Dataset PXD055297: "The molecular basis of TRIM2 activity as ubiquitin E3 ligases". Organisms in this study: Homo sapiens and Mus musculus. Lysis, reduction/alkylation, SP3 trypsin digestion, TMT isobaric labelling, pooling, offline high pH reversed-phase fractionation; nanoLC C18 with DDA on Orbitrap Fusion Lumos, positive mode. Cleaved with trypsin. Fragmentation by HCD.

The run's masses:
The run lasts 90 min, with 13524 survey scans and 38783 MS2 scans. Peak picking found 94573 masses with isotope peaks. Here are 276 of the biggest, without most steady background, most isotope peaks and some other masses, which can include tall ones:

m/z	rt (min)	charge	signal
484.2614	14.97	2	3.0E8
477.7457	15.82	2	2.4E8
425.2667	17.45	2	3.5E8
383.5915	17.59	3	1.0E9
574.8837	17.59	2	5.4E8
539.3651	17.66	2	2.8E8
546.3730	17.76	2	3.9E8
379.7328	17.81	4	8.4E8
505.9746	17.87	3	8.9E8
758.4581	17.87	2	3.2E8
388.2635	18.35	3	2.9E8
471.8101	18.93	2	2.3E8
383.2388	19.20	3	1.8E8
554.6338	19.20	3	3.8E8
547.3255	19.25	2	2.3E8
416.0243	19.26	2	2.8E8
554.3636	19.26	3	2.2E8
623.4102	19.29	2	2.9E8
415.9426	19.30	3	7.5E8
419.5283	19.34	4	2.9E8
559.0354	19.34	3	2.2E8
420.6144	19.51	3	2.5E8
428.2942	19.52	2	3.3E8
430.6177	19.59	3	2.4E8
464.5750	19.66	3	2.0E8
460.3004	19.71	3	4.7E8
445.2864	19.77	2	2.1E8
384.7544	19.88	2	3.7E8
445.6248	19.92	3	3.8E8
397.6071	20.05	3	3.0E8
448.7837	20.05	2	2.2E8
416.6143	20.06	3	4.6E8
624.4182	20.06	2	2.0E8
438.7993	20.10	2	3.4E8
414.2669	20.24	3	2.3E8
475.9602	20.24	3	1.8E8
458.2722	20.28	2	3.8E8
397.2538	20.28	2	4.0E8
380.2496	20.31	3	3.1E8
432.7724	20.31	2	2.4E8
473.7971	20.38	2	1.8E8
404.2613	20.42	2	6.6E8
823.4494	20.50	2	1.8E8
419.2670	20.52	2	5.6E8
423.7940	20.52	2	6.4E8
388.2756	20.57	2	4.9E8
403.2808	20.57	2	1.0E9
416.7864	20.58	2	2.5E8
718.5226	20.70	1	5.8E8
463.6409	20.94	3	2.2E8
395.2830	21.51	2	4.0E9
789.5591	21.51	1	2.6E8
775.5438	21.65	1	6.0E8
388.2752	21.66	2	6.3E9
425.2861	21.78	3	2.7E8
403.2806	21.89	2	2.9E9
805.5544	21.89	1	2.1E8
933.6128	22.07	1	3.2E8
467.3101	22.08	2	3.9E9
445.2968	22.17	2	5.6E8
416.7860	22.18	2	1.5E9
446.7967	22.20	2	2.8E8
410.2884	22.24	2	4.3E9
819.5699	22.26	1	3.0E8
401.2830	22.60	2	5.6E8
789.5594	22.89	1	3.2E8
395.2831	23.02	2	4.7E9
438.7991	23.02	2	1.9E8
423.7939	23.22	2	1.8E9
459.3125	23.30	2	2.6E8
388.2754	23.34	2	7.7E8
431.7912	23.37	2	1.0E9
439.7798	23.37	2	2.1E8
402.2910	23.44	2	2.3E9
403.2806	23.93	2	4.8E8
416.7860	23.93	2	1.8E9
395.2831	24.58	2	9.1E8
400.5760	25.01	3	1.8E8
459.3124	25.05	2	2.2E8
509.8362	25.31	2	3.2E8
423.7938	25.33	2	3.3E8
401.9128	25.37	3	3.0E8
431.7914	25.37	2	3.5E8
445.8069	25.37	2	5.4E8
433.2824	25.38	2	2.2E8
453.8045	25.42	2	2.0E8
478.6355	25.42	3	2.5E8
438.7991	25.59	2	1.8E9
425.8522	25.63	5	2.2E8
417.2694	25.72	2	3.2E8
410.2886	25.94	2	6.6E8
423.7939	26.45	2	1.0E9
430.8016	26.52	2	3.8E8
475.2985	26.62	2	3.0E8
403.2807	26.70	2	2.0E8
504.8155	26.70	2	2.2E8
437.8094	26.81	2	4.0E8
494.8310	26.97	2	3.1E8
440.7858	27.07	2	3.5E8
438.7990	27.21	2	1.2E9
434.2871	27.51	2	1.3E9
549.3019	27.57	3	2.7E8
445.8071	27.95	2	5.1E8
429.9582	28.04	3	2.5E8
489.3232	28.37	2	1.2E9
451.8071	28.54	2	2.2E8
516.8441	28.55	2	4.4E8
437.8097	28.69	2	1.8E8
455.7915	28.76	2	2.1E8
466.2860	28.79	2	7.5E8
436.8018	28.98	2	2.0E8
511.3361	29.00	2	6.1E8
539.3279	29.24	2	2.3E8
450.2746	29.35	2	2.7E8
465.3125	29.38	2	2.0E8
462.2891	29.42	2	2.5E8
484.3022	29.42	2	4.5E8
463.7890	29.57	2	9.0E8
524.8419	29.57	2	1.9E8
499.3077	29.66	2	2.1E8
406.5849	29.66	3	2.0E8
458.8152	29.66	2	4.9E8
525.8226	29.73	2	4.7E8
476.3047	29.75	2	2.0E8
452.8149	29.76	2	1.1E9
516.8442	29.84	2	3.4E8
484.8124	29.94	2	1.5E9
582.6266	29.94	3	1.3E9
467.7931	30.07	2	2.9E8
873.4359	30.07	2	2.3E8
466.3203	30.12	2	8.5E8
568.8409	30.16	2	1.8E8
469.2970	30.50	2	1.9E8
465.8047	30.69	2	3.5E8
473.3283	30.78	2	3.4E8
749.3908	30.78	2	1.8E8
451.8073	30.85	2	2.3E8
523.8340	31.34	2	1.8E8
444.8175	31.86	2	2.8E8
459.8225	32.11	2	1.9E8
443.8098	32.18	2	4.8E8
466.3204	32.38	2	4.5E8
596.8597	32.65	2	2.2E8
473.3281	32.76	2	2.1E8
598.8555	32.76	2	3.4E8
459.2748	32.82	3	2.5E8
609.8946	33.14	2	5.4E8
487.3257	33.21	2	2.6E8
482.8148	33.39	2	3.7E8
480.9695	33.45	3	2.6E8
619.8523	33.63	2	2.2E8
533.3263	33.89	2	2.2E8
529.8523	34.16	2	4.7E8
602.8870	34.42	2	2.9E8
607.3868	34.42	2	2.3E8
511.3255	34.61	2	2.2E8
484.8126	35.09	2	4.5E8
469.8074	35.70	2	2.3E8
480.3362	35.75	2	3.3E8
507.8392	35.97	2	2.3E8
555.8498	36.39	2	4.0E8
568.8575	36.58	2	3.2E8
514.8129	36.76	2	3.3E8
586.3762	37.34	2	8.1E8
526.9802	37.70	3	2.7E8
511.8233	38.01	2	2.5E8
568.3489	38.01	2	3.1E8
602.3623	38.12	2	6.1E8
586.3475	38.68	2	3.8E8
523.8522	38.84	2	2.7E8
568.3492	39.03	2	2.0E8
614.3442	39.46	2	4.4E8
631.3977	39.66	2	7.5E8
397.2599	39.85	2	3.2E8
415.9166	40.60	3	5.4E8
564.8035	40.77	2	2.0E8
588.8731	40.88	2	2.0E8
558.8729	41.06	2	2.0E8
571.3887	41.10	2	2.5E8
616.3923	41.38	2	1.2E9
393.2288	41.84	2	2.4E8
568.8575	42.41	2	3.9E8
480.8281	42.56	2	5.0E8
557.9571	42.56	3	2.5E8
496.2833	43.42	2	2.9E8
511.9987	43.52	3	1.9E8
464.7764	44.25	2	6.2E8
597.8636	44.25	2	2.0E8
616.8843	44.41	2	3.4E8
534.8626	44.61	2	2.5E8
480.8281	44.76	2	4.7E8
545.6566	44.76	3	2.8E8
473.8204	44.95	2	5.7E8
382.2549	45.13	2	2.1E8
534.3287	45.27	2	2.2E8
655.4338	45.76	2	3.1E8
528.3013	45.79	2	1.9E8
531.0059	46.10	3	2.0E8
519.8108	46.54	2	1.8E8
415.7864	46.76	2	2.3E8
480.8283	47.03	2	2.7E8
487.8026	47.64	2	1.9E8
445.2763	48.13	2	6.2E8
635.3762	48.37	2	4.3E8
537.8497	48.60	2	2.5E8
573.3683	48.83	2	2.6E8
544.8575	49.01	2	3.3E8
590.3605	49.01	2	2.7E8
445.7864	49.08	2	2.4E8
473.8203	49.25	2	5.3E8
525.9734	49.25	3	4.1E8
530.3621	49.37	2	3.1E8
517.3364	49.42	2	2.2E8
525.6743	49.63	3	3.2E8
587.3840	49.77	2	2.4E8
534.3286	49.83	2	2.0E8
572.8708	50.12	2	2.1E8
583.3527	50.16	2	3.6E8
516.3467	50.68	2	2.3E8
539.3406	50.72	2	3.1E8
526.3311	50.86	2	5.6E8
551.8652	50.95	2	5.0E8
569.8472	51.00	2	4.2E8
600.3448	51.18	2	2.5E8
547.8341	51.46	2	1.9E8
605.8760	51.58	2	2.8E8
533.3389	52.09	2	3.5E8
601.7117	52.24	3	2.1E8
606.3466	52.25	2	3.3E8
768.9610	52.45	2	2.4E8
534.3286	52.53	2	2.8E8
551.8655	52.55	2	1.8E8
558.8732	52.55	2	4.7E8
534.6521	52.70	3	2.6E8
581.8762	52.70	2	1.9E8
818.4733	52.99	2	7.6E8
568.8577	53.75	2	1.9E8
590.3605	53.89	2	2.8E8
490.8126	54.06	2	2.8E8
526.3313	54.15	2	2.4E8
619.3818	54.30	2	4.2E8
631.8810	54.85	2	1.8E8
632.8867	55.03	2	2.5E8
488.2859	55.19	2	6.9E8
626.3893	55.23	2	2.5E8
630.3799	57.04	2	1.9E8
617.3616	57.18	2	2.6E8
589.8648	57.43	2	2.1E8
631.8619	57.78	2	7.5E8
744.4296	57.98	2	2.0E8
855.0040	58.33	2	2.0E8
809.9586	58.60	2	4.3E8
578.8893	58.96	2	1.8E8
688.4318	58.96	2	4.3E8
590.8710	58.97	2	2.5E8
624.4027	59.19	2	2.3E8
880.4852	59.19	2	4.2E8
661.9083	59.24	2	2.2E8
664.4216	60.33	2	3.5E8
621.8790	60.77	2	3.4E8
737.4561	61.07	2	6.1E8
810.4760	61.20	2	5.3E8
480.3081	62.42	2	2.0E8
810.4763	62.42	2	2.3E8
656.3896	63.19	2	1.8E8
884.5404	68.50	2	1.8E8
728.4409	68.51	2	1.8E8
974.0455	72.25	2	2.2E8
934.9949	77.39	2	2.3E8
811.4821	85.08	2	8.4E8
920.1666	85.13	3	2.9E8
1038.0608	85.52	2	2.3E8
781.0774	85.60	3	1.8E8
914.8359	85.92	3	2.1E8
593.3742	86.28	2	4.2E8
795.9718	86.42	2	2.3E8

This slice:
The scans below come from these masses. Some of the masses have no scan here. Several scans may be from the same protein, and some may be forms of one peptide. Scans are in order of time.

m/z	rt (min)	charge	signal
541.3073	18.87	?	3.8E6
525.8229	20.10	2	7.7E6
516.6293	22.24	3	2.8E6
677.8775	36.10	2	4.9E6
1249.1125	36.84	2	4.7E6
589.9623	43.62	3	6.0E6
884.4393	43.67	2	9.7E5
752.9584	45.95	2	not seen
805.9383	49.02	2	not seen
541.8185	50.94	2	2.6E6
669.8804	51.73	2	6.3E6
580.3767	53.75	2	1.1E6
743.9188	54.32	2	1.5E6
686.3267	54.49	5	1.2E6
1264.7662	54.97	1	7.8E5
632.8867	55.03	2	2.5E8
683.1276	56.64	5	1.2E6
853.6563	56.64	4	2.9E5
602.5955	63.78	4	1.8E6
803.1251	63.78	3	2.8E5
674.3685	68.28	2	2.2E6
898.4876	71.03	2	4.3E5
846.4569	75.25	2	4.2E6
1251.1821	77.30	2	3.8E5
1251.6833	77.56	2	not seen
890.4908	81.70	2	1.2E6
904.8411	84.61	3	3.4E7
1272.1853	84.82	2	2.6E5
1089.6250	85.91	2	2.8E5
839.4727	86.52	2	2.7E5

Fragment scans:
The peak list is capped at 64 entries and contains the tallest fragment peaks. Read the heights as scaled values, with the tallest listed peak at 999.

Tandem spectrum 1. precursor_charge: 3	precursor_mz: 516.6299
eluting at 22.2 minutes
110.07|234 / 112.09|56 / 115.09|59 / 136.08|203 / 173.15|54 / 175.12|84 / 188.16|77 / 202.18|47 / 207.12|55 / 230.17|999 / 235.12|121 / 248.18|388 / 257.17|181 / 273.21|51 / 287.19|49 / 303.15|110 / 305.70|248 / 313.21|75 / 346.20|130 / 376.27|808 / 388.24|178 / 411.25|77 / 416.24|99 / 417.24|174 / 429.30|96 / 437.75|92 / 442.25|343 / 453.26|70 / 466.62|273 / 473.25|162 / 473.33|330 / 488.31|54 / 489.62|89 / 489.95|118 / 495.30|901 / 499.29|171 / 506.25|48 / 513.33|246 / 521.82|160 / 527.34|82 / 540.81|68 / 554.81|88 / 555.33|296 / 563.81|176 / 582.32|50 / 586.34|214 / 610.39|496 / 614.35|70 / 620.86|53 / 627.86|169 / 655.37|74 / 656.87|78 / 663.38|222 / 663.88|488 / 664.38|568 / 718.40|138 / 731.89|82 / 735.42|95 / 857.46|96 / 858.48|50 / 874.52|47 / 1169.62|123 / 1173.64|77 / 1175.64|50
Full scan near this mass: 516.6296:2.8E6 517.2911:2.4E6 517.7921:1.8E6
Labelled peaks: 110.07 is imm H; 112.09 is imm R-NH3; 136.08 is imm Y; 230.17 is whole tag; 257.17 is y2^2+; 305.70 is y3^2+; 376.27 is y1; 442.25 is b2-CH4SO; 495.30 is precursor-CH4SO^3+; 506.25 is b2; 513.33 is y2; 521.82 is y6^2+; 555.33 is b3-CH4SO; 586.34 is y7^2+; 610.39 is y3; 718.40 is b4-CH4SO
Possible peptides:
- (tmt)-M(ox)EIYRPHK(tmt)	confident
From: Histone deacetylase 2 (Hdac2, P70288) (or a close relative)

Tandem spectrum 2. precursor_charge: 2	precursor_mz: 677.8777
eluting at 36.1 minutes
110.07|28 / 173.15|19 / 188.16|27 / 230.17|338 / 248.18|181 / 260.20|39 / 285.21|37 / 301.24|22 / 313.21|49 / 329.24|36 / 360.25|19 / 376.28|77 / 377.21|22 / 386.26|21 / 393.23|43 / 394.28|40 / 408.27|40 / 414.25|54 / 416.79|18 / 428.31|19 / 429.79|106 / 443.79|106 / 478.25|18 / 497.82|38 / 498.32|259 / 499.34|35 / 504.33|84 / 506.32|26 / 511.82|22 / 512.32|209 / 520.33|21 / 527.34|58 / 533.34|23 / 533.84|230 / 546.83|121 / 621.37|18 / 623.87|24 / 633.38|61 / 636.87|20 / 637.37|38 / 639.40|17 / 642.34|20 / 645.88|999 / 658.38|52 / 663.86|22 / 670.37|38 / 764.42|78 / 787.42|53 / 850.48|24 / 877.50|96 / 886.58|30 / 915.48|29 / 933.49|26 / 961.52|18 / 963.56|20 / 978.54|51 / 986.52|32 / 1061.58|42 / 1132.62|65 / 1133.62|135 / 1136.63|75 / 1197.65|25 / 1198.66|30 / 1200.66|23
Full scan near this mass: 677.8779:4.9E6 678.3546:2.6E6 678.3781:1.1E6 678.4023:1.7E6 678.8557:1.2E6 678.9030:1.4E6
Labelled peaks: 230.17 is whole tag; 376.28 is y1; 377.21 is b1; 414.25 is b2-CH4SO; 478.25 is b2; 504.33 is y2; 527.34 is b3-CH4SO; 633.38 is y3; 645.88 is precursor-CH4SO^2+; 658.38 is b4-CH4SO; 764.42 is y4; 787.42 is b5-CH4SO; 877.50 is y5; 915.48 is b6-CH4SO; 961.52 is y6-NH3; 978.54 is y6
Possible peptides:
- (tmt)-M(ox)TIMEQK(tmt)	fairly confident
From: ATP-binding cassette sub-family D member 3 (Abcd3, P55096)
Apparently also in the isolation window: (tmt)-YLTQTSGK(tmt) (2+, m/z 678.40): 506.32 is b2; 520.33 is y3; 621.37 is y4; 850.48 is y6; 963.56 is y7

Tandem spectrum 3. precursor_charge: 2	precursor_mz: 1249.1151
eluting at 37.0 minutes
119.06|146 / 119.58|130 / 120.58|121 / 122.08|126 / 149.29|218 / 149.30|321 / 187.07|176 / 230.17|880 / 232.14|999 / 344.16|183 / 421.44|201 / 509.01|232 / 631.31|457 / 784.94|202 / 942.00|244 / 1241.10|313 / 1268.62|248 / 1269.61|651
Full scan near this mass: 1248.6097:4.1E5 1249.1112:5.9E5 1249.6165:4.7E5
Labelled peaks: none
Possible peptides: unidentified

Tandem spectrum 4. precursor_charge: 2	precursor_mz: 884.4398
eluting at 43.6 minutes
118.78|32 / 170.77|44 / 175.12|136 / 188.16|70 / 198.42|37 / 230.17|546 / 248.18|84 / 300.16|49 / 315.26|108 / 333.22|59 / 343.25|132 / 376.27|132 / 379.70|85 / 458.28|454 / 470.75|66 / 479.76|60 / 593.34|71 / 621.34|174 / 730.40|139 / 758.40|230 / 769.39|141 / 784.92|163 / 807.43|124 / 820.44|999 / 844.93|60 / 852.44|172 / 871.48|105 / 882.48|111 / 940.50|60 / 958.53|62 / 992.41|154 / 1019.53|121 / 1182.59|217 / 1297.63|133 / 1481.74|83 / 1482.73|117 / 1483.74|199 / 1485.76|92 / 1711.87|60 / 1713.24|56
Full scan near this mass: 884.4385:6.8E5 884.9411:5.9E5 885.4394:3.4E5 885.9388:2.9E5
Labelled peaks: 175.12 is y1; 230.17 is whole tag; 315.26 is a1; 343.25 is b1; 458.28 is b2; 479.76 is b6^2+; 593.34 is a3; 621.34 is b3; 730.40 is a4; 758.40 is b4; 871.48 is b5; 940.50 is b6-H2O
Possible peptides:
- (tmt)-LDYHISVQNM(ox)M(ox)R	confident
From: ATP synthase peripheral stalk subunit b, mitochondrial (Atp5pb, Q9CQQ7)

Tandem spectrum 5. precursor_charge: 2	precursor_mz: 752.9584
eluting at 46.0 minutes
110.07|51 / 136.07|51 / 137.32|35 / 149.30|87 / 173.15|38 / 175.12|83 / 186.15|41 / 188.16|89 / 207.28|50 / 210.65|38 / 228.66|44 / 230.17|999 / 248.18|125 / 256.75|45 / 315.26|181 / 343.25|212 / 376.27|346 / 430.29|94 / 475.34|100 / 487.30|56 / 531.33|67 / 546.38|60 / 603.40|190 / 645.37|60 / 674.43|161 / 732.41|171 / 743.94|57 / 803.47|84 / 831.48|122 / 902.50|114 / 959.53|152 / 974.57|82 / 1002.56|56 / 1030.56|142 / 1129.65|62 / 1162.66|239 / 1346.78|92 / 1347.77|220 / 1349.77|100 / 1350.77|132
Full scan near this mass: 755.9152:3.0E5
Labelled peaks: 230.17 is whole tag; 315.26 is a1; 343.25 is b1; 376.27 is y1; 430.29 is b2; 475.34 is y2; 531.33 is b3; 546.38 is y3; 603.40 is y4; 645.37 is b5; 674.43 is y5; 732.41 is b6; 743.94 is precursor-H2O^2+; 803.47 is a7; 831.48 is b7; 902.50 is b8; 959.53 is b9; 974.57 is y9; 1030.56 is b10; 1129.65 is b11; 1162.66 is y11
Possible peptides:
- (tmt)-LSTGGSVAGAVK(tmt)	confident
From: Histone deacetylase 2 (Hdac2, P70288)

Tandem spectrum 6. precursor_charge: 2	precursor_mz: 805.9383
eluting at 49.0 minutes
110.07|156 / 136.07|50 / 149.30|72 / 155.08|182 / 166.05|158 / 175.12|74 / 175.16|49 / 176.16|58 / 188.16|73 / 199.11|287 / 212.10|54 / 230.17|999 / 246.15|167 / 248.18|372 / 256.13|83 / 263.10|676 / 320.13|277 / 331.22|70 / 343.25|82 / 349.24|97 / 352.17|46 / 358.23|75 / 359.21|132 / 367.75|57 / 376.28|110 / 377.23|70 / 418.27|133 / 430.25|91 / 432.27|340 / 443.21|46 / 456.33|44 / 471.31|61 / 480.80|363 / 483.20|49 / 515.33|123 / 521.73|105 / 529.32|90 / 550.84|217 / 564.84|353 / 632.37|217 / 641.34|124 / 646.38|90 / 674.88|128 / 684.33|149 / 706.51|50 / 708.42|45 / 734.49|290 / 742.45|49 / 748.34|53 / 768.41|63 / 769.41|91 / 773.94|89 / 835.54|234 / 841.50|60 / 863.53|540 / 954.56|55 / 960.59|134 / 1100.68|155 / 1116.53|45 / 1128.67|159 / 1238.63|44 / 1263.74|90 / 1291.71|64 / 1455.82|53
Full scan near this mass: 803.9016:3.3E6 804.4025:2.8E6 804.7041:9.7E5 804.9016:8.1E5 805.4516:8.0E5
Labelled peaks: 136.07 is imm Y; 166.05 is y1; 199.11 is y2-CH4SO; 230.17 is whole tag; 256.13 is y3-CH4SO; 263.10 is y2; 320.13 is y3; 349.24 is a1; 377.23 is b1; 483.20 is y4; 529.32 is b5^2+; 564.84 is b6^2+; 646.38 is b7^2+; 674.88 is b8^2+; 684.33 is y7-CH4SO; 706.51 is a2; 734.49 is b2; 748.34 is y7; 835.54 is a3; 863.53 is b3; 960.59 is b4; 1100.68 is a6; 1128.67 is b6
Possible peptides:
- (tmt)-FK(tmt)EPPAYGPM(ox)	confident
From: Protein phosphatase 3 catalytic subunit alpha (Ppp3ca, P63328)

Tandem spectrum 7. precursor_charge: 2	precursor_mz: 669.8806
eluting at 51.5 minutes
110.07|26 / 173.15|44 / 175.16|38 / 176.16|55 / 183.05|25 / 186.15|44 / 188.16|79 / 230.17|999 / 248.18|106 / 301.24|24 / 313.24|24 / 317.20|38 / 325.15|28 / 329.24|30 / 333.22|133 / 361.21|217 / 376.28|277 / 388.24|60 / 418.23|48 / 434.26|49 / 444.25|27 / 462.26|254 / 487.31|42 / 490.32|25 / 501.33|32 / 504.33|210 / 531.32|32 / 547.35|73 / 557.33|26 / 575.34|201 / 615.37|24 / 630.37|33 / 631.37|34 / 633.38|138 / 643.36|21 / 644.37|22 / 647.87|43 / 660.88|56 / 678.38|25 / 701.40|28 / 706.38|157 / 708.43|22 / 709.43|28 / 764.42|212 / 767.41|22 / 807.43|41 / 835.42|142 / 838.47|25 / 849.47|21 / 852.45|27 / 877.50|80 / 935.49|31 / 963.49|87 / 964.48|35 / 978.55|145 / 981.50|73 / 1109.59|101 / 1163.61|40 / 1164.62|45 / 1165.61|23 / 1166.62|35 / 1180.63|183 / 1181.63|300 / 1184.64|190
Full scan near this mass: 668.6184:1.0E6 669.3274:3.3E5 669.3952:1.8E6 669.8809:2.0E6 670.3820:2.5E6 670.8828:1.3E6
Relative to scan 2, this peptide measures about 15.99 Da lighter. Shared peaks include scan 2's y1, y2, y3, y4, y5 and y6. Moved by the same mass: that scan's b1 to 361.21, b2 to 462.26.
Labelled peaks: 230.17 is whole tag; 333.22 is a1; 361.21 is b1; 376.28 is y1; 434.26 is a2; 444.25 is b2-H2O; 462.26 is b2; 487.31 is y2-NH3; 504.33 is y2; 547.35 is a3; 557.33 is b3-H2O; 575.34 is b3; 615.37 is y3-H2O; 633.38 is y3; 660.88 is precursor-H2O^2+; 678.38 is a4; 706.38 is b4; 764.42 is y4; 807.43 is a5; 835.42 is b5; 877.50 is y5; 935.49 is a6; 963.49 is b6; 978.55 is y6
Possible peptides:
- (tmt)-MTIMEQK(tmt)	confident
From: ATP-binding cassette sub-family D member 3 (Abcd3, P55096)
Apparently also in the isolation window: (tmt)-SAIEAFNK(tmt) (2+, m/z 669.39): 388.24 is b2; 490.32 is y2; 501.33 is b3; 630.37 is b4; 701.40 is b5; 708.43 is y4

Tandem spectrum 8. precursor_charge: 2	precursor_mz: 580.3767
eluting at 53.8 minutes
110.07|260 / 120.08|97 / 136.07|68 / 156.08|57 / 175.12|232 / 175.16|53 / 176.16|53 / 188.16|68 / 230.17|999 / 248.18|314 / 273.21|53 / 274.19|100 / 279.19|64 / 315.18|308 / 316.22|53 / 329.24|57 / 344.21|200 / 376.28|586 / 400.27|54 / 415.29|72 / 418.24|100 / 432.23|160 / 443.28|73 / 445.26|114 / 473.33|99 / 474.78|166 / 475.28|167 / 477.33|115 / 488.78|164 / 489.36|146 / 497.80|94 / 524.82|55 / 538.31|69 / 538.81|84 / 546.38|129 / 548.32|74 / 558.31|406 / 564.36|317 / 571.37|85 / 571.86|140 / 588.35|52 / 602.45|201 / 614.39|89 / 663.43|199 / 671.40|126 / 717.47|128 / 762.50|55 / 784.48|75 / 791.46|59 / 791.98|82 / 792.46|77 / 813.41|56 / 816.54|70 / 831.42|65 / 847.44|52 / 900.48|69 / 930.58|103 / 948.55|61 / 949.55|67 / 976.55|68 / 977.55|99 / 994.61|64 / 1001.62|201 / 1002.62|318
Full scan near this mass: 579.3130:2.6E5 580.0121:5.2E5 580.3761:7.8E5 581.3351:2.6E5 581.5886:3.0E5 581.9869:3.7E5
Labelled peaks: 230.17 is whole tag; 316.22 is a2; 344.21 is b2; 376.28 is y1; 415.29 is a3; 443.28 is b3; 489.36 is y2; 558.31 is b4; 571.37 is precursor-H2O^2+; 571.86 is precursor-NH3^2+; 602.45 is y3; 671.40 is b5; 717.47 is y4; 784.48 is b6; 816.54 is y5
Possible peptides:
- (tmt)-GGVDILK(tmt)	confident
From: Teashirt homolog 1 (Tshz1, Q5DTH5)
Apparently also in the isolation window: (tmt)-RQDFSLVVSTK(tmt) (3+, m/z 580.01): 477.33 is y2; 564.36 is y3; 663.43 is y4; 762.50 is y5; 976.55 is b6

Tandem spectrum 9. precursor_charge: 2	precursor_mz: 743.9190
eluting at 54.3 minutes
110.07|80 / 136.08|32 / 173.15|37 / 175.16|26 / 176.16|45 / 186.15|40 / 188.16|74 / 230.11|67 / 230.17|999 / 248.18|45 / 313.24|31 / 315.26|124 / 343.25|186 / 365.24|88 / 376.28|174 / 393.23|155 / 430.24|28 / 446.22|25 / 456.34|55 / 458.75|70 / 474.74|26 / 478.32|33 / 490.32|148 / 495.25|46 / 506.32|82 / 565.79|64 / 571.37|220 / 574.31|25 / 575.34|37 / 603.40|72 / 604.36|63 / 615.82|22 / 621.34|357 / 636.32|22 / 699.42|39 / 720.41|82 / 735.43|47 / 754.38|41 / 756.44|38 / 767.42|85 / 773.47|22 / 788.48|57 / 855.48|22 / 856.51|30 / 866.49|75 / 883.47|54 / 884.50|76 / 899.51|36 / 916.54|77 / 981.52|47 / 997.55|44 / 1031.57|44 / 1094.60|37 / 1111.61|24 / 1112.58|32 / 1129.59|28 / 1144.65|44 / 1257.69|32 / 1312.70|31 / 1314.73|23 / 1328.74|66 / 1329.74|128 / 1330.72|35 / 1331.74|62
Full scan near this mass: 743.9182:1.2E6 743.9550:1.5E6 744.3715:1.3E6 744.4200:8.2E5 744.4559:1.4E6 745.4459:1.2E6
Labelled peaks: 136.08 is imm Y; 230.17 is whole tag; 365.24 is a1; 376.28 is y1; 393.23 is b1; 478.32 is a2; 490.32 is y2; 506.32 is b2; 604.36 is y3; 621.34 is b3; 720.41 is b4; 767.42 is y4; 855.48 is a5; 866.49 is y5; 883.47 is b5; 981.52 is y6; 1094.60 is y7
Possible peptides:
- (tmt)-YLDVYNNK(tmt)	confident
From: Protein phosphatase 3 catalytic subunit alpha (Ppp3ca, P63328) (or a close relative)

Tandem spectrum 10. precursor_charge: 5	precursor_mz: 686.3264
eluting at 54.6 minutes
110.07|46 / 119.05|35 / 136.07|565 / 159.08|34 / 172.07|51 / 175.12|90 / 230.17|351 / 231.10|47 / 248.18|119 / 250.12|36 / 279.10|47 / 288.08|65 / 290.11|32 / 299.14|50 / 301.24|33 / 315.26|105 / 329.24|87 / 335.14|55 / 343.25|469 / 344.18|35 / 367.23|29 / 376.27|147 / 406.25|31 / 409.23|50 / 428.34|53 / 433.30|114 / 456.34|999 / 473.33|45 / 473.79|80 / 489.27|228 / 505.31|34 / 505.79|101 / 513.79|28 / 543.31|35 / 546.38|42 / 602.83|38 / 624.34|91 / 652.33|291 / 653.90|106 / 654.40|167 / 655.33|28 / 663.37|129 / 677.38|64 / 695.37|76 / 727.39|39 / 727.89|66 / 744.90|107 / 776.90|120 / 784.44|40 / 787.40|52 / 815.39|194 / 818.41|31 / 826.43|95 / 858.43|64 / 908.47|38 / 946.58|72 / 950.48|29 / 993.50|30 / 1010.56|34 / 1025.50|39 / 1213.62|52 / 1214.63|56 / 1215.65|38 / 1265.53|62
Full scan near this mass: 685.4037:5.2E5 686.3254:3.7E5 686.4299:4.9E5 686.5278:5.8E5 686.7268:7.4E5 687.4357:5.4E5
Labelled peaks: 110.07 is imm H; 136.07 is imm Y; 175.12 is y1; 230.17 is whole tag; 288.08 is internal DGD; 301.24 is a1; 329.24 is b1; 335.14 is internal GNY; 409.23 is y3; 473.79 is y6-CH4SO^2+; 489.27 is b2; 505.79 is y6^2+; 602.83 is y8^2+; 624.34 is a3; 652.33 is b3; 663.37 is y10-CH4SO^2+; 695.37 is y10^2+; 744.90 is y11-CH4SO^2+; 776.90 is y11^2+; 787.40 is a4; 815.39 is b4; 826.43 is y12-CH4SO^2+; 858.43 is y12^2+; 946.58 is y6-CH4SO; 993.50 is y15-CH4SO^2+; 1010.56 is y6; 1025.50 is y15^2+; 1265.53 is b8
Possible peptides:
- (tmt)-VC(cam)YYYDGDIGNYYYGQGHPM(ox)K(tmt)PHR	confident
From: Histone deacetylase 2 (Hdac2, P70288)

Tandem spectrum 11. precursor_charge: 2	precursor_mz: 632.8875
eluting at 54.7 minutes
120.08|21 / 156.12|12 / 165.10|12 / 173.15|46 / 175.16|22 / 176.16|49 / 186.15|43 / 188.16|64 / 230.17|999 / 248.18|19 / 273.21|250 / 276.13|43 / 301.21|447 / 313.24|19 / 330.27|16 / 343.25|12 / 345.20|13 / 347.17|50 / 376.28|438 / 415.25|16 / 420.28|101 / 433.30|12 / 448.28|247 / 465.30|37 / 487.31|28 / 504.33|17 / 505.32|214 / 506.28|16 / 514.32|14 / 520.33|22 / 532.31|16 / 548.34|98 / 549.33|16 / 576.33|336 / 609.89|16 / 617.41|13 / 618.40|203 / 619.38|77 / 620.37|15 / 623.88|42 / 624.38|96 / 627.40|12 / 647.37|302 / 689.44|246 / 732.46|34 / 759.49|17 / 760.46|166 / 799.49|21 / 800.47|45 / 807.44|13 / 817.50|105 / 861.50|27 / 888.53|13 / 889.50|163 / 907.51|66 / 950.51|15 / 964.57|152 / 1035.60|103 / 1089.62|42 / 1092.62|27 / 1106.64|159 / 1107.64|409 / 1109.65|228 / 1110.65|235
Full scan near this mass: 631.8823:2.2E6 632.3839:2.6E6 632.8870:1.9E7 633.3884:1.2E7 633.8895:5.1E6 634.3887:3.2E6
Labelled peaks: 120.08 is imm F; 230.17 is whole tag; 273.21 is a1; 276.13 is internal FQ; 301.21 is b1; 347.17 is internal FQA; 376.28 is y1; 420.28 is a2; 448.28 is b2; 487.31 is y2-H2O; 505.32 is y2; 548.34 is a3; 576.33 is b3; 618.40 is y3; 623.88 is precursor-H2O^2+; 624.38 is precursor-NH3^2+; 647.37 is b4; 689.44 is y4; 732.46 is a5; 760.46 is b5; 799.49 is y5-H2O; 800.47 is y5-NH3; 817.50 is y5; 861.50 is a6; 889.50 is b6; 964.57 is y6
Possible peptides:
- (tmt)-AFQALEK(tmt)	confident
From: Twinfilin-1 (Twf1, Q91YR1)

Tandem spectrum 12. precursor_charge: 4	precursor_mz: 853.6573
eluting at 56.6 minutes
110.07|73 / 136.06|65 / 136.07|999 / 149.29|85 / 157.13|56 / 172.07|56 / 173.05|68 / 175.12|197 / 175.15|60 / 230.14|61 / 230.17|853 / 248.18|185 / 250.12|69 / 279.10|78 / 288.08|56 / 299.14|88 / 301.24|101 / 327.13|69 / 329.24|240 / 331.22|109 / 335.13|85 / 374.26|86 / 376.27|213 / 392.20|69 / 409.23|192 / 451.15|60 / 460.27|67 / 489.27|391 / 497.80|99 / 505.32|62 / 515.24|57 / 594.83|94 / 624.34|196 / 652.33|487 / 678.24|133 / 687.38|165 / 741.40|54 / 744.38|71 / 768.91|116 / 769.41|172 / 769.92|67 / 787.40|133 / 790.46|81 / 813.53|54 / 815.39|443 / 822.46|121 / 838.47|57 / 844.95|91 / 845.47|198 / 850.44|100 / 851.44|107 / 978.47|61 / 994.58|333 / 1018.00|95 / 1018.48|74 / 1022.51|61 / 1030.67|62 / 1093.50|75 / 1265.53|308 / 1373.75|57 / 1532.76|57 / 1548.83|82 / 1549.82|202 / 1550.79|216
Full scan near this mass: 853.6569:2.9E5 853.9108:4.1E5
Compared with scan 10, the neutral mass is about 16.00 Da lighter. The peaks in common include scan 10's b1, b2, b3, b4, b8, y1 and y3. Shifted by that mass, divided by the ion's charge: scan 10's y6 to 994.58, y6^2+ to 497.80, y8^2+ to 594.83, y10^2+ to 687.38, y11^2+ to 768.91.
Labelled peaks: 110.07 is imm H; 136.07 is imm Y; 172.07 is internal GN; 173.05 is internal DG; 175.12 is y1; 230.17 is whole tag; 279.10 is internal YD; 288.08 is internal DGD; 299.14 is internal YY-CO; 301.24 is a1; 327.13 is internal YY; 329.24 is b1; 335.13 is internal GNY; 392.20 is y3-NH3; 409.23 is y3; 451.15 is internal YDGD; 489.27 is b2; 497.80 is y6^2+; 594.83 is y8^2+; 624.34 is a3; 652.33 is b3; 687.38 is y10^2+; 768.91 is y11^2+; 769.41 is y11^2+ M+1; 787.40 is a4; 815.39 is b4; 850.44 is y12^2+; 978.47 is b5; 994.58 is y6; 1093.50 is b6; 1265.53 is b8; 1373.75 is y10
Possible peptides:
- (tmt)-VC(cam)YYYDGDIGNYYYGQGHPMK(tmt)PHR	confident
From: Histone deacetylase 2 (Hdac2, P70288)

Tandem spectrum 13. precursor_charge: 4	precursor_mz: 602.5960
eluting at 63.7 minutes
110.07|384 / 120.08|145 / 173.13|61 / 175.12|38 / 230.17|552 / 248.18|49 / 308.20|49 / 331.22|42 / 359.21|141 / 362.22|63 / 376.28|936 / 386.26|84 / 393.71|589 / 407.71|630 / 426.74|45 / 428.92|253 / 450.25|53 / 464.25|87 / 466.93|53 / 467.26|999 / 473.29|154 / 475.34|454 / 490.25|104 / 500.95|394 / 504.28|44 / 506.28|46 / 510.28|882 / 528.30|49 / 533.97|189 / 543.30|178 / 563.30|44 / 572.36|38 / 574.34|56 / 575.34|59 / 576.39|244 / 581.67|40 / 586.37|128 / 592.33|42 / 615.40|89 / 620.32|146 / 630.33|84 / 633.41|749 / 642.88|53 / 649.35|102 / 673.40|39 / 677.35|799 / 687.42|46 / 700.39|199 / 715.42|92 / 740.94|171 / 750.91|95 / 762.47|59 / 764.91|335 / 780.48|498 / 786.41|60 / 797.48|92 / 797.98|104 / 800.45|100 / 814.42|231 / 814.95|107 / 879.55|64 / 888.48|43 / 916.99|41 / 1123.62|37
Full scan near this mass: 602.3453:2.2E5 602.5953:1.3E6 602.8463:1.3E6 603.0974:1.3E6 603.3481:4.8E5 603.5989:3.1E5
Labelled peaks: 110.07 is imm H; 120.08 is imm F; 230.17 is whole tag; 308.20 is y4-H2O^2+; 331.22 is a1; 359.21 is b1; 376.28 is y1; 407.71 is b6^2+; 428.92 is b8^3+; 464.25 is b7^2+; 467.26 is b9^3+; 473.29 is internal K(tmt)D; 475.34 is y2; 506.28 is b2; 510.28 is b10^3+; 543.30 is b11^3+; 563.30 is b3; 576.39 is y3; 586.37 is internal IK(tmt)D; 592.33 is b12^3+; 615.40 is y4-H2O; 620.32 is b4; 633.41 is y4; 642.88 is b8^2+; 649.35 is a5; 677.35 is b5; 700.39 is b9^2+; 715.42 is internal IK(tmt)DE; 740.94 is y9^2+; 762.47 is y5-H2O; 764.91 is b10^2+; 780.48 is y5; 797.48 is y10^2+; 797.98 is y10^2+ M+1; 879.55 is y6; 1123.62 is y8
Possible peptides:
- (tmt)-EFGGGHIK(tmt)DEVFGTVK(tmt)	confident
From: Twinfilin-1 (Twf1, Q91YR1)

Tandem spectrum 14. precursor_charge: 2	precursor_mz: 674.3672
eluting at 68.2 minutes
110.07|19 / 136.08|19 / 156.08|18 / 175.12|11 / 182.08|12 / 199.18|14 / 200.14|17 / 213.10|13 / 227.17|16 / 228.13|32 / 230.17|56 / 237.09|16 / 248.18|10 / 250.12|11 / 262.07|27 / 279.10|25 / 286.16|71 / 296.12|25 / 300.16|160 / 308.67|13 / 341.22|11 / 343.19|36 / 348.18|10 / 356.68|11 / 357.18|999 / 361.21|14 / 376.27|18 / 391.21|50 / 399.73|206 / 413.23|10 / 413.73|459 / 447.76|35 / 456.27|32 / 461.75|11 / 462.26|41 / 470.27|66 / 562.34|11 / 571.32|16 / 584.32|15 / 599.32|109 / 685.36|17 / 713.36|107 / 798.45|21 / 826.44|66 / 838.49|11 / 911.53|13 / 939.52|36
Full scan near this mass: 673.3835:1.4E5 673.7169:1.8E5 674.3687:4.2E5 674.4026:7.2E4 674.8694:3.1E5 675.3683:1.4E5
Labelled peaks: 110.07 is imm H; 136.08 is imm Y; 182.08 is y1; 199.18 is internal LL-CO; 200.14 is internal NL-CO; 227.17 is internal LL; 228.13 is internal NL; 230.17 is whole tag; 279.10 is y2-NH3; 296.12 is y2; 341.22 is internal NLL; 348.18 is b4-H2O^2+; 357.18 is b4^2+; 361.21 is b1; 413.73 is b5^2+; 461.75 is b6-NH3^2+; 462.26 is b2; 470.27 is b6^2+; 571.32 is a3; 599.32 is b3; 685.36 is a4; 713.36 is b4; 798.45 is a5; 826.44 is b5; 911.53 is a6; 939.52 is b6
Possible peptides:
- (tmt)-MTHNLLLNY	confident
From: Histone deacetylase 2 (Hdac2, P70288) (or a close relative)

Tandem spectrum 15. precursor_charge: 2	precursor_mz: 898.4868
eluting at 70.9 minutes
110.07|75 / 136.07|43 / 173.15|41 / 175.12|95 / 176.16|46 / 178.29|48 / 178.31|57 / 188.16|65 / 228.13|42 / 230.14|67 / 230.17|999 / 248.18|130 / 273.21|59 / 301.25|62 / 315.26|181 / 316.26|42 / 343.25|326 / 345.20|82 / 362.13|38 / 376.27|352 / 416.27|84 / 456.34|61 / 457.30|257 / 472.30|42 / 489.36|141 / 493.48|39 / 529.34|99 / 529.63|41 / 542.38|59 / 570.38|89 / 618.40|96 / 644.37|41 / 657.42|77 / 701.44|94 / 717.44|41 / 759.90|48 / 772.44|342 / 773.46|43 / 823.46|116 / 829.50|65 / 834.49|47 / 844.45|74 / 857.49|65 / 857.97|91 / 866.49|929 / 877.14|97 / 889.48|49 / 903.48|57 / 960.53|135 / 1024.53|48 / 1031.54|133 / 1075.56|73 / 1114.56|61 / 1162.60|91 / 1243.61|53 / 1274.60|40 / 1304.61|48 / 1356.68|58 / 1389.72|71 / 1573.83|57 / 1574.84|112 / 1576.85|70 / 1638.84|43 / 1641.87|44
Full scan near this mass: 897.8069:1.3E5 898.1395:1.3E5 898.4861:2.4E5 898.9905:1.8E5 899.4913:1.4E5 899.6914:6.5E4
Labelled peaks: 230.17 is whole tag; 315.26 is a1; 343.25 is b1; 376.27 is y1; 457.30 is b2; 489.36 is y2; 542.38 is a3; 570.38 is b3; 618.40 is y3; 657.42 is b4; 701.44 is y4-CH4SO; 772.44 is b5; 829.50 is y5-CH4SO; 866.49 is precursor-CH4SO^2+; 889.48 is precursor-H2O^2+; 903.48 is b6; 960.53 is y6-CH4SO; 1024.53 is y6; 1031.54 is b7; 1075.56 is y7-CH4SO; 1162.60 is y8-CH4SO; 1243.61 is b9-CH4SO; 1389.72 is y10-CH4SO
Possible peptides:
- (tmt)-INLSDMQM(ox)EIK(tmt)	confident
From: Vesicle-trafficking protein SEC22a (Sec22a, Q8BH47)

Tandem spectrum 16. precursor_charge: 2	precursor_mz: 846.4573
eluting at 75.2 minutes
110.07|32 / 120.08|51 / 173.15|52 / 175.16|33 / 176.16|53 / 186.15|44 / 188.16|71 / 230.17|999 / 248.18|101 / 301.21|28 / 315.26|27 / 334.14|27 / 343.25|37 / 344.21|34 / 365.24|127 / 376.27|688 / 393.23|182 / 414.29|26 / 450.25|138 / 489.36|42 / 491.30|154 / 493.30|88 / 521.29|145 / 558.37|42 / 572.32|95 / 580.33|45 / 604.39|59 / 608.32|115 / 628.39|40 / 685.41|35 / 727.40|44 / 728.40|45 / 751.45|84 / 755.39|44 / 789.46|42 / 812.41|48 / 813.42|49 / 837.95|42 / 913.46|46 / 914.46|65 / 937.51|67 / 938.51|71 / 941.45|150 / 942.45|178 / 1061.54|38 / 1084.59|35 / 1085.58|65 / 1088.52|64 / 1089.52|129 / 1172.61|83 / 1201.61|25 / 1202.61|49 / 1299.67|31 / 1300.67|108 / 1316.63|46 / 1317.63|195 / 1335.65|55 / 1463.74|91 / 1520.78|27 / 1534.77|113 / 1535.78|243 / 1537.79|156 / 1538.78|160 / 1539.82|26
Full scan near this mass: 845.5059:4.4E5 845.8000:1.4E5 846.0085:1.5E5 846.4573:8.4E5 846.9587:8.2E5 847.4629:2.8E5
Labelled peaks: 120.08 is imm F; 230.17 is whole tag; 334.14 is internal FGE; 365.24 is a1; 376.27 is y1; 393.23 is b1; 450.25 is b2; 491.30 is y2; 493.30 is a3; 521.29 is b3; 580.33 is a4; 604.39 is y3; 608.32 is b4; 727.40 is a5; 751.45 is y4; 755.39 is b5; 812.41 is b6; 813.42 is b6 M+1; 837.95 is precursor-NH3^2+; 913.46 is a7; 937.51 is y6; 938.51 is y6 M+1; 941.45 is b7; 942.45 is b7 M+1; 1084.59 is y7; 1088.52 is b8; 1201.61 is b9; 1299.67 is y10; 1316.63 is b10
Possible peptides:
- (tmt)-YGASFGEFIDK(tmt)	confident
From: ATP synthase peripheral stalk subunit b, mitochondrial (Atp5pb, Q9CQQ7)

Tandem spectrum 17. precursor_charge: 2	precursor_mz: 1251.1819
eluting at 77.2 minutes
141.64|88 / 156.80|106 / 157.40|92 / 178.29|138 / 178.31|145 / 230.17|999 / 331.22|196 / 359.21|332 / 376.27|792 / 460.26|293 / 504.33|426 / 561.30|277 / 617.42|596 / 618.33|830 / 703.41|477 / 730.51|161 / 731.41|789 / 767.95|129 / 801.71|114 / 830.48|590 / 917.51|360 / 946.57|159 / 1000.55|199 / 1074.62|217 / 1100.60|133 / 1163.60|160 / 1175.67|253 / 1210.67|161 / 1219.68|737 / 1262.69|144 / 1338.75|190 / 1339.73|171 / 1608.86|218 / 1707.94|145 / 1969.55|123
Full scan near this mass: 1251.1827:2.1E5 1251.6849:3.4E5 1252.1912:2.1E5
Labelled peaks: 230.17 is whole tag; 331.22 is a1; 359.21 is b1; 376.27 is y1; 460.26 is b2; 504.33 is y2; 561.30 is b3; 617.42 is y3; 618.33 is b4; 703.41 is a5; 730.51 is y4; 731.41 is b5; 830.48 is b6; 917.51 is b7; 946.57 is y6; 1000.55 is b8-CH4SO; 1074.62 is y7; 1163.60 is b9; 1175.67 is y8; 1338.75 is y9
Possible peptides:
- (tmt)-ETTGIVSM(ox)VYTQSEILQK(tmt)	confident
From: Vacuolar protein sorting-associated protein 45 (Vps45, P97390)

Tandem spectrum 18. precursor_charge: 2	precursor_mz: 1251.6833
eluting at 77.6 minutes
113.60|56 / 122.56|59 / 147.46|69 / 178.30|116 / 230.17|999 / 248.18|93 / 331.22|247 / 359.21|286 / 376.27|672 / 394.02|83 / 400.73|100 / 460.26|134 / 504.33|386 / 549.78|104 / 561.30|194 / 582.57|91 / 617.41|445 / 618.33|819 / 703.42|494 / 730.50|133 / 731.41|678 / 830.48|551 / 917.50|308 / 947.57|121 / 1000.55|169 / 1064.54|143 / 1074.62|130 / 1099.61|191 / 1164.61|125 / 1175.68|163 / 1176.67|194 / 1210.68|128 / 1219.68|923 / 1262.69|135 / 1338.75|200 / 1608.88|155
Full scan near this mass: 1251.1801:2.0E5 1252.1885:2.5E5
Labelled peaks: 230.17 is whole tag; 331.22 is a1; 359.21 is b1; 376.27 is y1; 460.26 is b2; 504.33 is y2; 561.30 is b3; 617.41 is y3; 618.33 is b4; 703.42 is a5; 730.50 is y4; 731.41 is b5; 830.48 is b6; 917.50 is b7; 1000.55 is b8-CH4SO; 1064.54 is b8; 1074.62 is y7; 1099.61 is b9-CH4SO; 1175.68 is y8; 1176.67 is y8 M+1; 1338.75 is y9
Possible peptides:
- (tmt)-ETTGIVSM(ox)VYTQSEILQK(tmt) with an M+1 precursor	confident
From: Vacuolar protein sorting-associated protein 45 (Vps45, P97390)

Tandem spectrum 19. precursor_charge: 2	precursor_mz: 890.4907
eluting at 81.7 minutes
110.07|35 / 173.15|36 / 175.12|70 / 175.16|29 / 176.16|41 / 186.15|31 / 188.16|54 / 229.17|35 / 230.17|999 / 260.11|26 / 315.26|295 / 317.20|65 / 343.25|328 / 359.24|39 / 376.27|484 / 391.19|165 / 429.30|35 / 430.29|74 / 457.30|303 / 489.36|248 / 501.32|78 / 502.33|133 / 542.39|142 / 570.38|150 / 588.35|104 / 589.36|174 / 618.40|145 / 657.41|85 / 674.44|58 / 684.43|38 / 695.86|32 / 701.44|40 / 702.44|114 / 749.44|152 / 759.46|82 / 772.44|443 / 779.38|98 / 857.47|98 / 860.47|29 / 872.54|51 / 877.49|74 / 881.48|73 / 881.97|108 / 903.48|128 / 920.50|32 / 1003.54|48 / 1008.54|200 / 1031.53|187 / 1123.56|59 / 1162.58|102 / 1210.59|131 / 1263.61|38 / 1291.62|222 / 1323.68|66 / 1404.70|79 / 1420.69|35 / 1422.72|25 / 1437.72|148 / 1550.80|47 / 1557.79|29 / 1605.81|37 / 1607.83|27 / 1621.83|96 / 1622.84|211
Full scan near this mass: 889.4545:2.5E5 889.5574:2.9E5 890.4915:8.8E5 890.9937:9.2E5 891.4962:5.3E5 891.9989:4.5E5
Relative to scan 15, the neutral mass is about 15.99 Da lighter. The peaks in common include scan 15's b3, b4, b5, b6, b7, y1, y2 and y3. Shifted by that mass: scan 15's y6 to 1008.54.
Labelled peaks: 230.17 is whole tag; 260.11 is internal MQ; 315.26 is a1; 343.25 is b1; 376.27 is y1; 429.30 is a2; 457.30 is b2; 489.36 is y2; 542.39 is a3; 570.38 is b3; 618.40 is y3; 657.41 is b4; 749.44 is y4; 772.44 is b5; 860.47 is y5-NH3; 877.49 is y5; 881.48 is precursor-H2O^2+; 881.97 is precursor-NH3^2+; 903.48 is b6; 1003.54 is a7; 1008.54 is y6; 1031.53 is b7; 1123.56 is y7; 1162.58 is b8; 1210.59 is y8; 1291.62 is b9; 1323.68 is y9; 1404.70 is b10; 1420.69 is y10-NH3; 1437.72 is y10
Possible peptides:
- (tmt)-INLSDMQMEIK(tmt)	confident
From: Vesicle-trafficking protein SEC22a (Sec22a, Q8BH47)

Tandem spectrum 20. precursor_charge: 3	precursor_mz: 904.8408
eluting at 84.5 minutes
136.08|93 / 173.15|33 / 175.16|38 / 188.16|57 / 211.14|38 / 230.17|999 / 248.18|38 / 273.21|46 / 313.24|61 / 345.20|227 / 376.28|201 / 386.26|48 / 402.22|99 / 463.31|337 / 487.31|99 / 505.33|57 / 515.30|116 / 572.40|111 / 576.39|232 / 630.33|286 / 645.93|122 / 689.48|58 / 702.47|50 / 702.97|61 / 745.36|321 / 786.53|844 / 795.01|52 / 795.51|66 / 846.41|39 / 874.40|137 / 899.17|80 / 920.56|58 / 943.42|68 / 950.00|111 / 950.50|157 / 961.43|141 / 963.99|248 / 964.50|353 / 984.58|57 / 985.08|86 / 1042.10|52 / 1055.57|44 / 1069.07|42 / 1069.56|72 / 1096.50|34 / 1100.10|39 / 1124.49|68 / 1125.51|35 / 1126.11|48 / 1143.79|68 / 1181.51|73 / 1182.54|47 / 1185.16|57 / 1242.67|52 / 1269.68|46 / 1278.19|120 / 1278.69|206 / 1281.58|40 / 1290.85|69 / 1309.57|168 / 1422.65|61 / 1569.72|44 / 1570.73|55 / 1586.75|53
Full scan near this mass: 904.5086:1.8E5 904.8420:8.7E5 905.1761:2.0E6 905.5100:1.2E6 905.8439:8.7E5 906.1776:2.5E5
Labelled peaks: 136.08 is imm Y; 211.14 is internal PI; 230.17 is whole tag; 345.20 is b1; 376.28 is y1; 402.22 is b2; 463.31 is y2; 487.31 is a3; 505.33 is internal FK(tmt); 515.30 is b3; 572.40 is y6^2+; 576.39 is y3; 630.33 is b4; 645.93 is y7^2+; 689.48 is y4; 702.47 is y8^2+; 702.97 is y8^2+ M+1; 745.36 is b5; 786.53 is y5; 795.01 is y10^2+; 795.51 is y10^2+ M+1; 846.41 is a6; 874.40 is b6; 899.17 is precursor-NH3^3+; 943.42 is b7-H2O; 961.43 is b7; 963.99 is b13^2+; 964.50 is b13^2+ M+1; 984.58 is y13^2+; 985.08 is y13^2+ M+1; 1042.10 is y14^2+; 1069.07 is b15^2+; 1069.56 is b15^2+ M+1; 1096.50 is a8; 1124.49 is b8; 1143.79 is y6; 1181.51 is b9; 1281.58 is a10; 1290.85 is y7; 1309.57 is b10; 1422.65 is b11; 1569.72 is b12; 1570.73 is b12 M+1
Possible peptides:
- (tmt)-DGIDDESYGQIFK(tmt)PIISK(tmt)	confident
From: Histone deacetylase 2 (Hdac2, P70288)

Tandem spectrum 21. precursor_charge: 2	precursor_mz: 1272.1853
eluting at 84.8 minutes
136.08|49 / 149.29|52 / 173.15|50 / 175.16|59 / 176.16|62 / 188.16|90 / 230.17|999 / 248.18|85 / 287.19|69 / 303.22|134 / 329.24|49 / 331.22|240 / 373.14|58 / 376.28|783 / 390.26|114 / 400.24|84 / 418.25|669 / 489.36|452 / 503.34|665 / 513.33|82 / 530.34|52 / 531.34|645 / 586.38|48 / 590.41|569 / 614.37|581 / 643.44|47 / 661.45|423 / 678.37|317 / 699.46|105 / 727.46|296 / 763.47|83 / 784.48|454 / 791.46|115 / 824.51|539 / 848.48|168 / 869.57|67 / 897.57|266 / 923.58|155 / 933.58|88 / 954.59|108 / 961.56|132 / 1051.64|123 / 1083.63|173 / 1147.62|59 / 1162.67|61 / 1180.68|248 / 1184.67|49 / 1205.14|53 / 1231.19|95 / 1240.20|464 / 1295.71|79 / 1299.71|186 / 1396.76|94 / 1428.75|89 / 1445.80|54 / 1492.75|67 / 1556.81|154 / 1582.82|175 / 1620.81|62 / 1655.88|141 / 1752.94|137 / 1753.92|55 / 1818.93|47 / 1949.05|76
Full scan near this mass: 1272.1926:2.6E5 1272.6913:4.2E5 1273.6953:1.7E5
Labelled peaks: 136.08 is imm Y; 230.17 is whole tag; 303.22 is a1; 331.22 is b1; 373.14 is internal DEQ; 376.28 is y1; 390.26 is a2; 400.24 is b2-H2O; 418.25 is b2; 489.36 is y2; 503.34 is a3; 513.33 is b3-H2O; 531.34 is b3; 590.41 is y3; 614.37 is b4-CH4SO; 643.44 is y4-H2O; 661.45 is y4; 678.37 is b4; 727.46 is b5-CH4SO; 763.47 is a5; 784.48 is b6-CH4SO; 791.46 is b5; 824.51 is y5; 848.48 is b6; 897.57 is b7-CH4SO; 923.58 is y6; 954.59 is b8-CH4SO; 961.56 is b7; 1051.64 is y7; 1083.63 is b9-CH4SO; 1162.67 is y8-H2O; 1180.68 is y8; 1240.20 is precursor-CH4SO^2+; 1295.71 is y9; 1299.71 is b11-CH4SO; 1396.76 is y10; 1428.75 is b12-CH4SO; 1492.75 is b12; 1556.81 is b13-CH4SO; 1582.82 is y12; 1620.81 is b13; 1655.88 is b14-CH4SO; 1752.94 is y14; 1949.05 is y16-CH4SO
Possible peptides:
- (tmt)-TSIM(ox)LGLGETDEQVYATLK(tmt)	confident
From: Lipoyl synthase, mitochondrial (Lias, Q99M04)

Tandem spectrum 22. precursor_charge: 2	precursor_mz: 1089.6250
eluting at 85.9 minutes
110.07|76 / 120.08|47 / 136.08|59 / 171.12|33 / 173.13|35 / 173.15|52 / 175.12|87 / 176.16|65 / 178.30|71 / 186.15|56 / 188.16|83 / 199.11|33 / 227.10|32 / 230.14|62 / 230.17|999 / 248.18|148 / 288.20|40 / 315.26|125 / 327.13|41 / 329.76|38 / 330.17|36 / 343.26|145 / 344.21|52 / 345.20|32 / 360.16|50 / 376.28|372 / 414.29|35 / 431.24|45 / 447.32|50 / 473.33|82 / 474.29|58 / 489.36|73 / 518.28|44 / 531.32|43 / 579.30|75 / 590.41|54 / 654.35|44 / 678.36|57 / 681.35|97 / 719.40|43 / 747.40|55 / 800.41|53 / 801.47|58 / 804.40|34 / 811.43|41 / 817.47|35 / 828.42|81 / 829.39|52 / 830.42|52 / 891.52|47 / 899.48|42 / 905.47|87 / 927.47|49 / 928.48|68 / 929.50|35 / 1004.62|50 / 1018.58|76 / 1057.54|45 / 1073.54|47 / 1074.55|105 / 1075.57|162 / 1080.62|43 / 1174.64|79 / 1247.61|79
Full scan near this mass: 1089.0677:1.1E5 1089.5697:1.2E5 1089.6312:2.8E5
Labelled peaks: 230.17 is whole tag; 315.26 is a1; 343.26 is b1; 376.28 is y1; 474.29 is b2; 489.36 is y2; 531.32 is b3; 590.41 is y3; 719.40 is a5; 747.40 is b5; 804.40 is b6; 891.52 is y6; 905.47 is b7; 1004.62 is y7; 1057.54 is b9-H2O; 1075.57 is b9; 1080.62 is precursor-H2O^2+; 1174.64 is b10
Possible peptides:
- (tmt)-IMGSEGTLGVITEATIK(tmt)	confident
From: Alkyldihydroxyacetonephosphate synthase, peroxisomal (Agps, Q8C0I1)

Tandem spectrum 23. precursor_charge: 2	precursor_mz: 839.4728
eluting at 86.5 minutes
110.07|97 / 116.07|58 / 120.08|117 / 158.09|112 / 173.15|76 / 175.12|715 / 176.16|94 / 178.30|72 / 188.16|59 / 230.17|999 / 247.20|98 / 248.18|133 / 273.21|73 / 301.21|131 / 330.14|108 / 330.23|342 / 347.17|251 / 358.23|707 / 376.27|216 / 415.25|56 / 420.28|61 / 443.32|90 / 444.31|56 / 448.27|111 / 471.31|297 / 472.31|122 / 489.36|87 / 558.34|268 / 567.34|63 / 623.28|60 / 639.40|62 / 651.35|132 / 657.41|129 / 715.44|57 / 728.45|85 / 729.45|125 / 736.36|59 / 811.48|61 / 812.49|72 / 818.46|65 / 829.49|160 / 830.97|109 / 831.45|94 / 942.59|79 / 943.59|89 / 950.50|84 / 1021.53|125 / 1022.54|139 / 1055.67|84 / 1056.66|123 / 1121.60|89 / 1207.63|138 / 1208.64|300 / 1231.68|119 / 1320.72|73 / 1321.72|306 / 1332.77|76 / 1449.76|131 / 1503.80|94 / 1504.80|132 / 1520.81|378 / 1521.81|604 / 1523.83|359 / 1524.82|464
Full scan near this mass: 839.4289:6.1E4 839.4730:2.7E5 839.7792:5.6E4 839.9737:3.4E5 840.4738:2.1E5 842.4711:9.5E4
Labelled peaks: 120.08 is imm F; 158.09 is y1-NH3; 175.12 is y1; 230.17 is whole tag; 330.14 is y3-NH3; 330.23 is a1; 347.17 is y3; 358.23 is b1; 443.32 is a2; 471.31 is b2; 558.34 is b3; 623.28 is y5; 639.40 is b4-H2O; 657.41 is b4; 728.45 is b5; 736.36 is y6; 811.48 is b6-H2O; 829.49 is b6; 830.97 is precursor-NH3^2+; 942.59 is b7; 943.59 is b7 M+1; 950.50 is y8; 1021.53 is y9; 1022.54 is y9 M+1; 1055.67 is b8; 1207.63 is y11; 1320.72 is y12
Possible peptides:
- (tmt)-QISVATLLFEGDR	leaning
- (tmt)-QLSVATLLFEGDR	doubtful
Leucine and isoleucine cannot be told apart here.
From: Alkyldihydroxyacetonephosphate synthase, peroxisomal (Agps, Q8C0I1)

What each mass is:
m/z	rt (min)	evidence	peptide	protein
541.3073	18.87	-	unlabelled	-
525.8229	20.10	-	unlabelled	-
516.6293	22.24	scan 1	(tmt)-M(ox)EIYRPHK(tmt)	Hdac2 (or a close relative)
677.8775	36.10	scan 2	(tmt)-M(ox)TIMEQK(tmt)	Abcd3
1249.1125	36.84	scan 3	unlabelled	-
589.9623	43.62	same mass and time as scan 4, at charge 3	(tmt)-LDYHISVQNM(ox)M(ox)R	Atp5pb
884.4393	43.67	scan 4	(tmt)-LDYHISVQNM(ox)M(ox)R	Atp5pb
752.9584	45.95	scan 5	(tmt)-LSTGGSVAGAVK(tmt)	Hdac2
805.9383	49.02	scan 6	(tmt)-FK(tmt)EPPAYGPM(ox)	Ppp3ca
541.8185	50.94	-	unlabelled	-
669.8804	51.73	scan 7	(tmt)-MTIMEQK(tmt)	Abcd3
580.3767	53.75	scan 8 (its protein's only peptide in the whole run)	(tmt)-GGVDILK(tmt)	Tshz1 (rests on one peptide)
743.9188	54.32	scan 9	(tmt)-YLDVYNNK(tmt)	Ppp3ca (or a close relative)
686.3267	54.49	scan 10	(tmt)-VC(cam)YYYDGDIGNYYYGQGHPM(ox)K(tmt)PHR	Hdac2
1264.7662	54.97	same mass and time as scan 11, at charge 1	(tmt)-AFQALEK(tmt)	Twf1
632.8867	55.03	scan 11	(tmt)-AFQALEK(tmt)	Twf1
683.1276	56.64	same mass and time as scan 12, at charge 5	(tmt)-VC(cam)YYYDGDIGNYYYGQGHPMK(tmt)PHR	Hdac2
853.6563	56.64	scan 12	(tmt)-VC(cam)YYYDGDIGNYYYGQGHPMK(tmt)PHR	Hdac2
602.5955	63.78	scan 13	(tmt)-EFGGGHIK(tmt)DEVFGTVK(tmt)	Twf1
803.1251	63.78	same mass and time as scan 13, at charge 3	(tmt)-EFGGGHIK(tmt)DEVFGTVK(tmt)	Twf1
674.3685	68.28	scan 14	(tmt)-MTHNLLLNY	Hdac2 (or a close relative)
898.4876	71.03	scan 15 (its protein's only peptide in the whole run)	(tmt)-INLSDMQM(ox)EIK(tmt)	Sec22a (rests on one peptide)
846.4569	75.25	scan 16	(tmt)-YGASFGEFIDK(tmt)	Atp5pb
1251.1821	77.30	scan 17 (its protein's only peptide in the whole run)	(tmt)-ETTGIVSM(ox)VYTQSEILQK(tmt)	Vps45 (rests on one peptide)
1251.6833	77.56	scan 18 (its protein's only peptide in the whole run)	(tmt)-ETTGIVSM(ox)VYTQSEILQK(tmt) with an M+1 precursor	Vps45 (rests on one peptide)
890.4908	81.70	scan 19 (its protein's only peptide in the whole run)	(tmt)-INLSDMQMEIK(tmt)	Sec22a (rests on one peptide)
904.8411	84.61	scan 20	(tmt)-DGIDDESYGQIFK(tmt)PIISK(tmt)	Hdac2
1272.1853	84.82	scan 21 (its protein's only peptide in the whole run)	(tmt)-TSIM(ox)LGLGETDEQVYATLK(tmt)	Lias (rests on one peptide)
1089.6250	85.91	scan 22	(tmt)-IMGSEGTLGVITEATIK(tmt)	Agps
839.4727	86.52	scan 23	(tmt)-QISVATLLFEGDR (I or L uncertain)	Agps

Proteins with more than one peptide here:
- Scans 1, 5, 10, 12, 14 and 20: 5 peptides of Histone deacetylase 2 (Hdac2, P70288). These scans cover residues 12-35, 38-46, 52-59, 113-124 and 231-248 of its 488 residues. 2 of the peptides could also come from a close relative.
- Scans 4 and 16: 2 peptides of ATP synthase peripheral stalk subunit b, mitochondrial (Atp5pb, Q9CQQ7). These scans cover residues 116-126 and 197-208 of its 256 residues.
- Scans 6 and 9: 2 peptides of Protein phosphatase 3 catalytic subunit alpha (Ppp3ca, P63328). These scans cover residues 218-227 and 311-318 of its 521 residues. 1 of the peptides could also come from a close relative.
- Scans 11 and 13: 2 peptides of Twinfilin-1 (Twf1, Q91YR1). These scans cover residues 111-126 and 186-192 of its 350 residues.
- Scans 22 and 23: 2 peptides of Alkyldihydroxyacetonephosphate synthase, peroxisomal (Agps, Q8C0I1). These scans cover residues 351-367 and 449-461 of its 645 residues.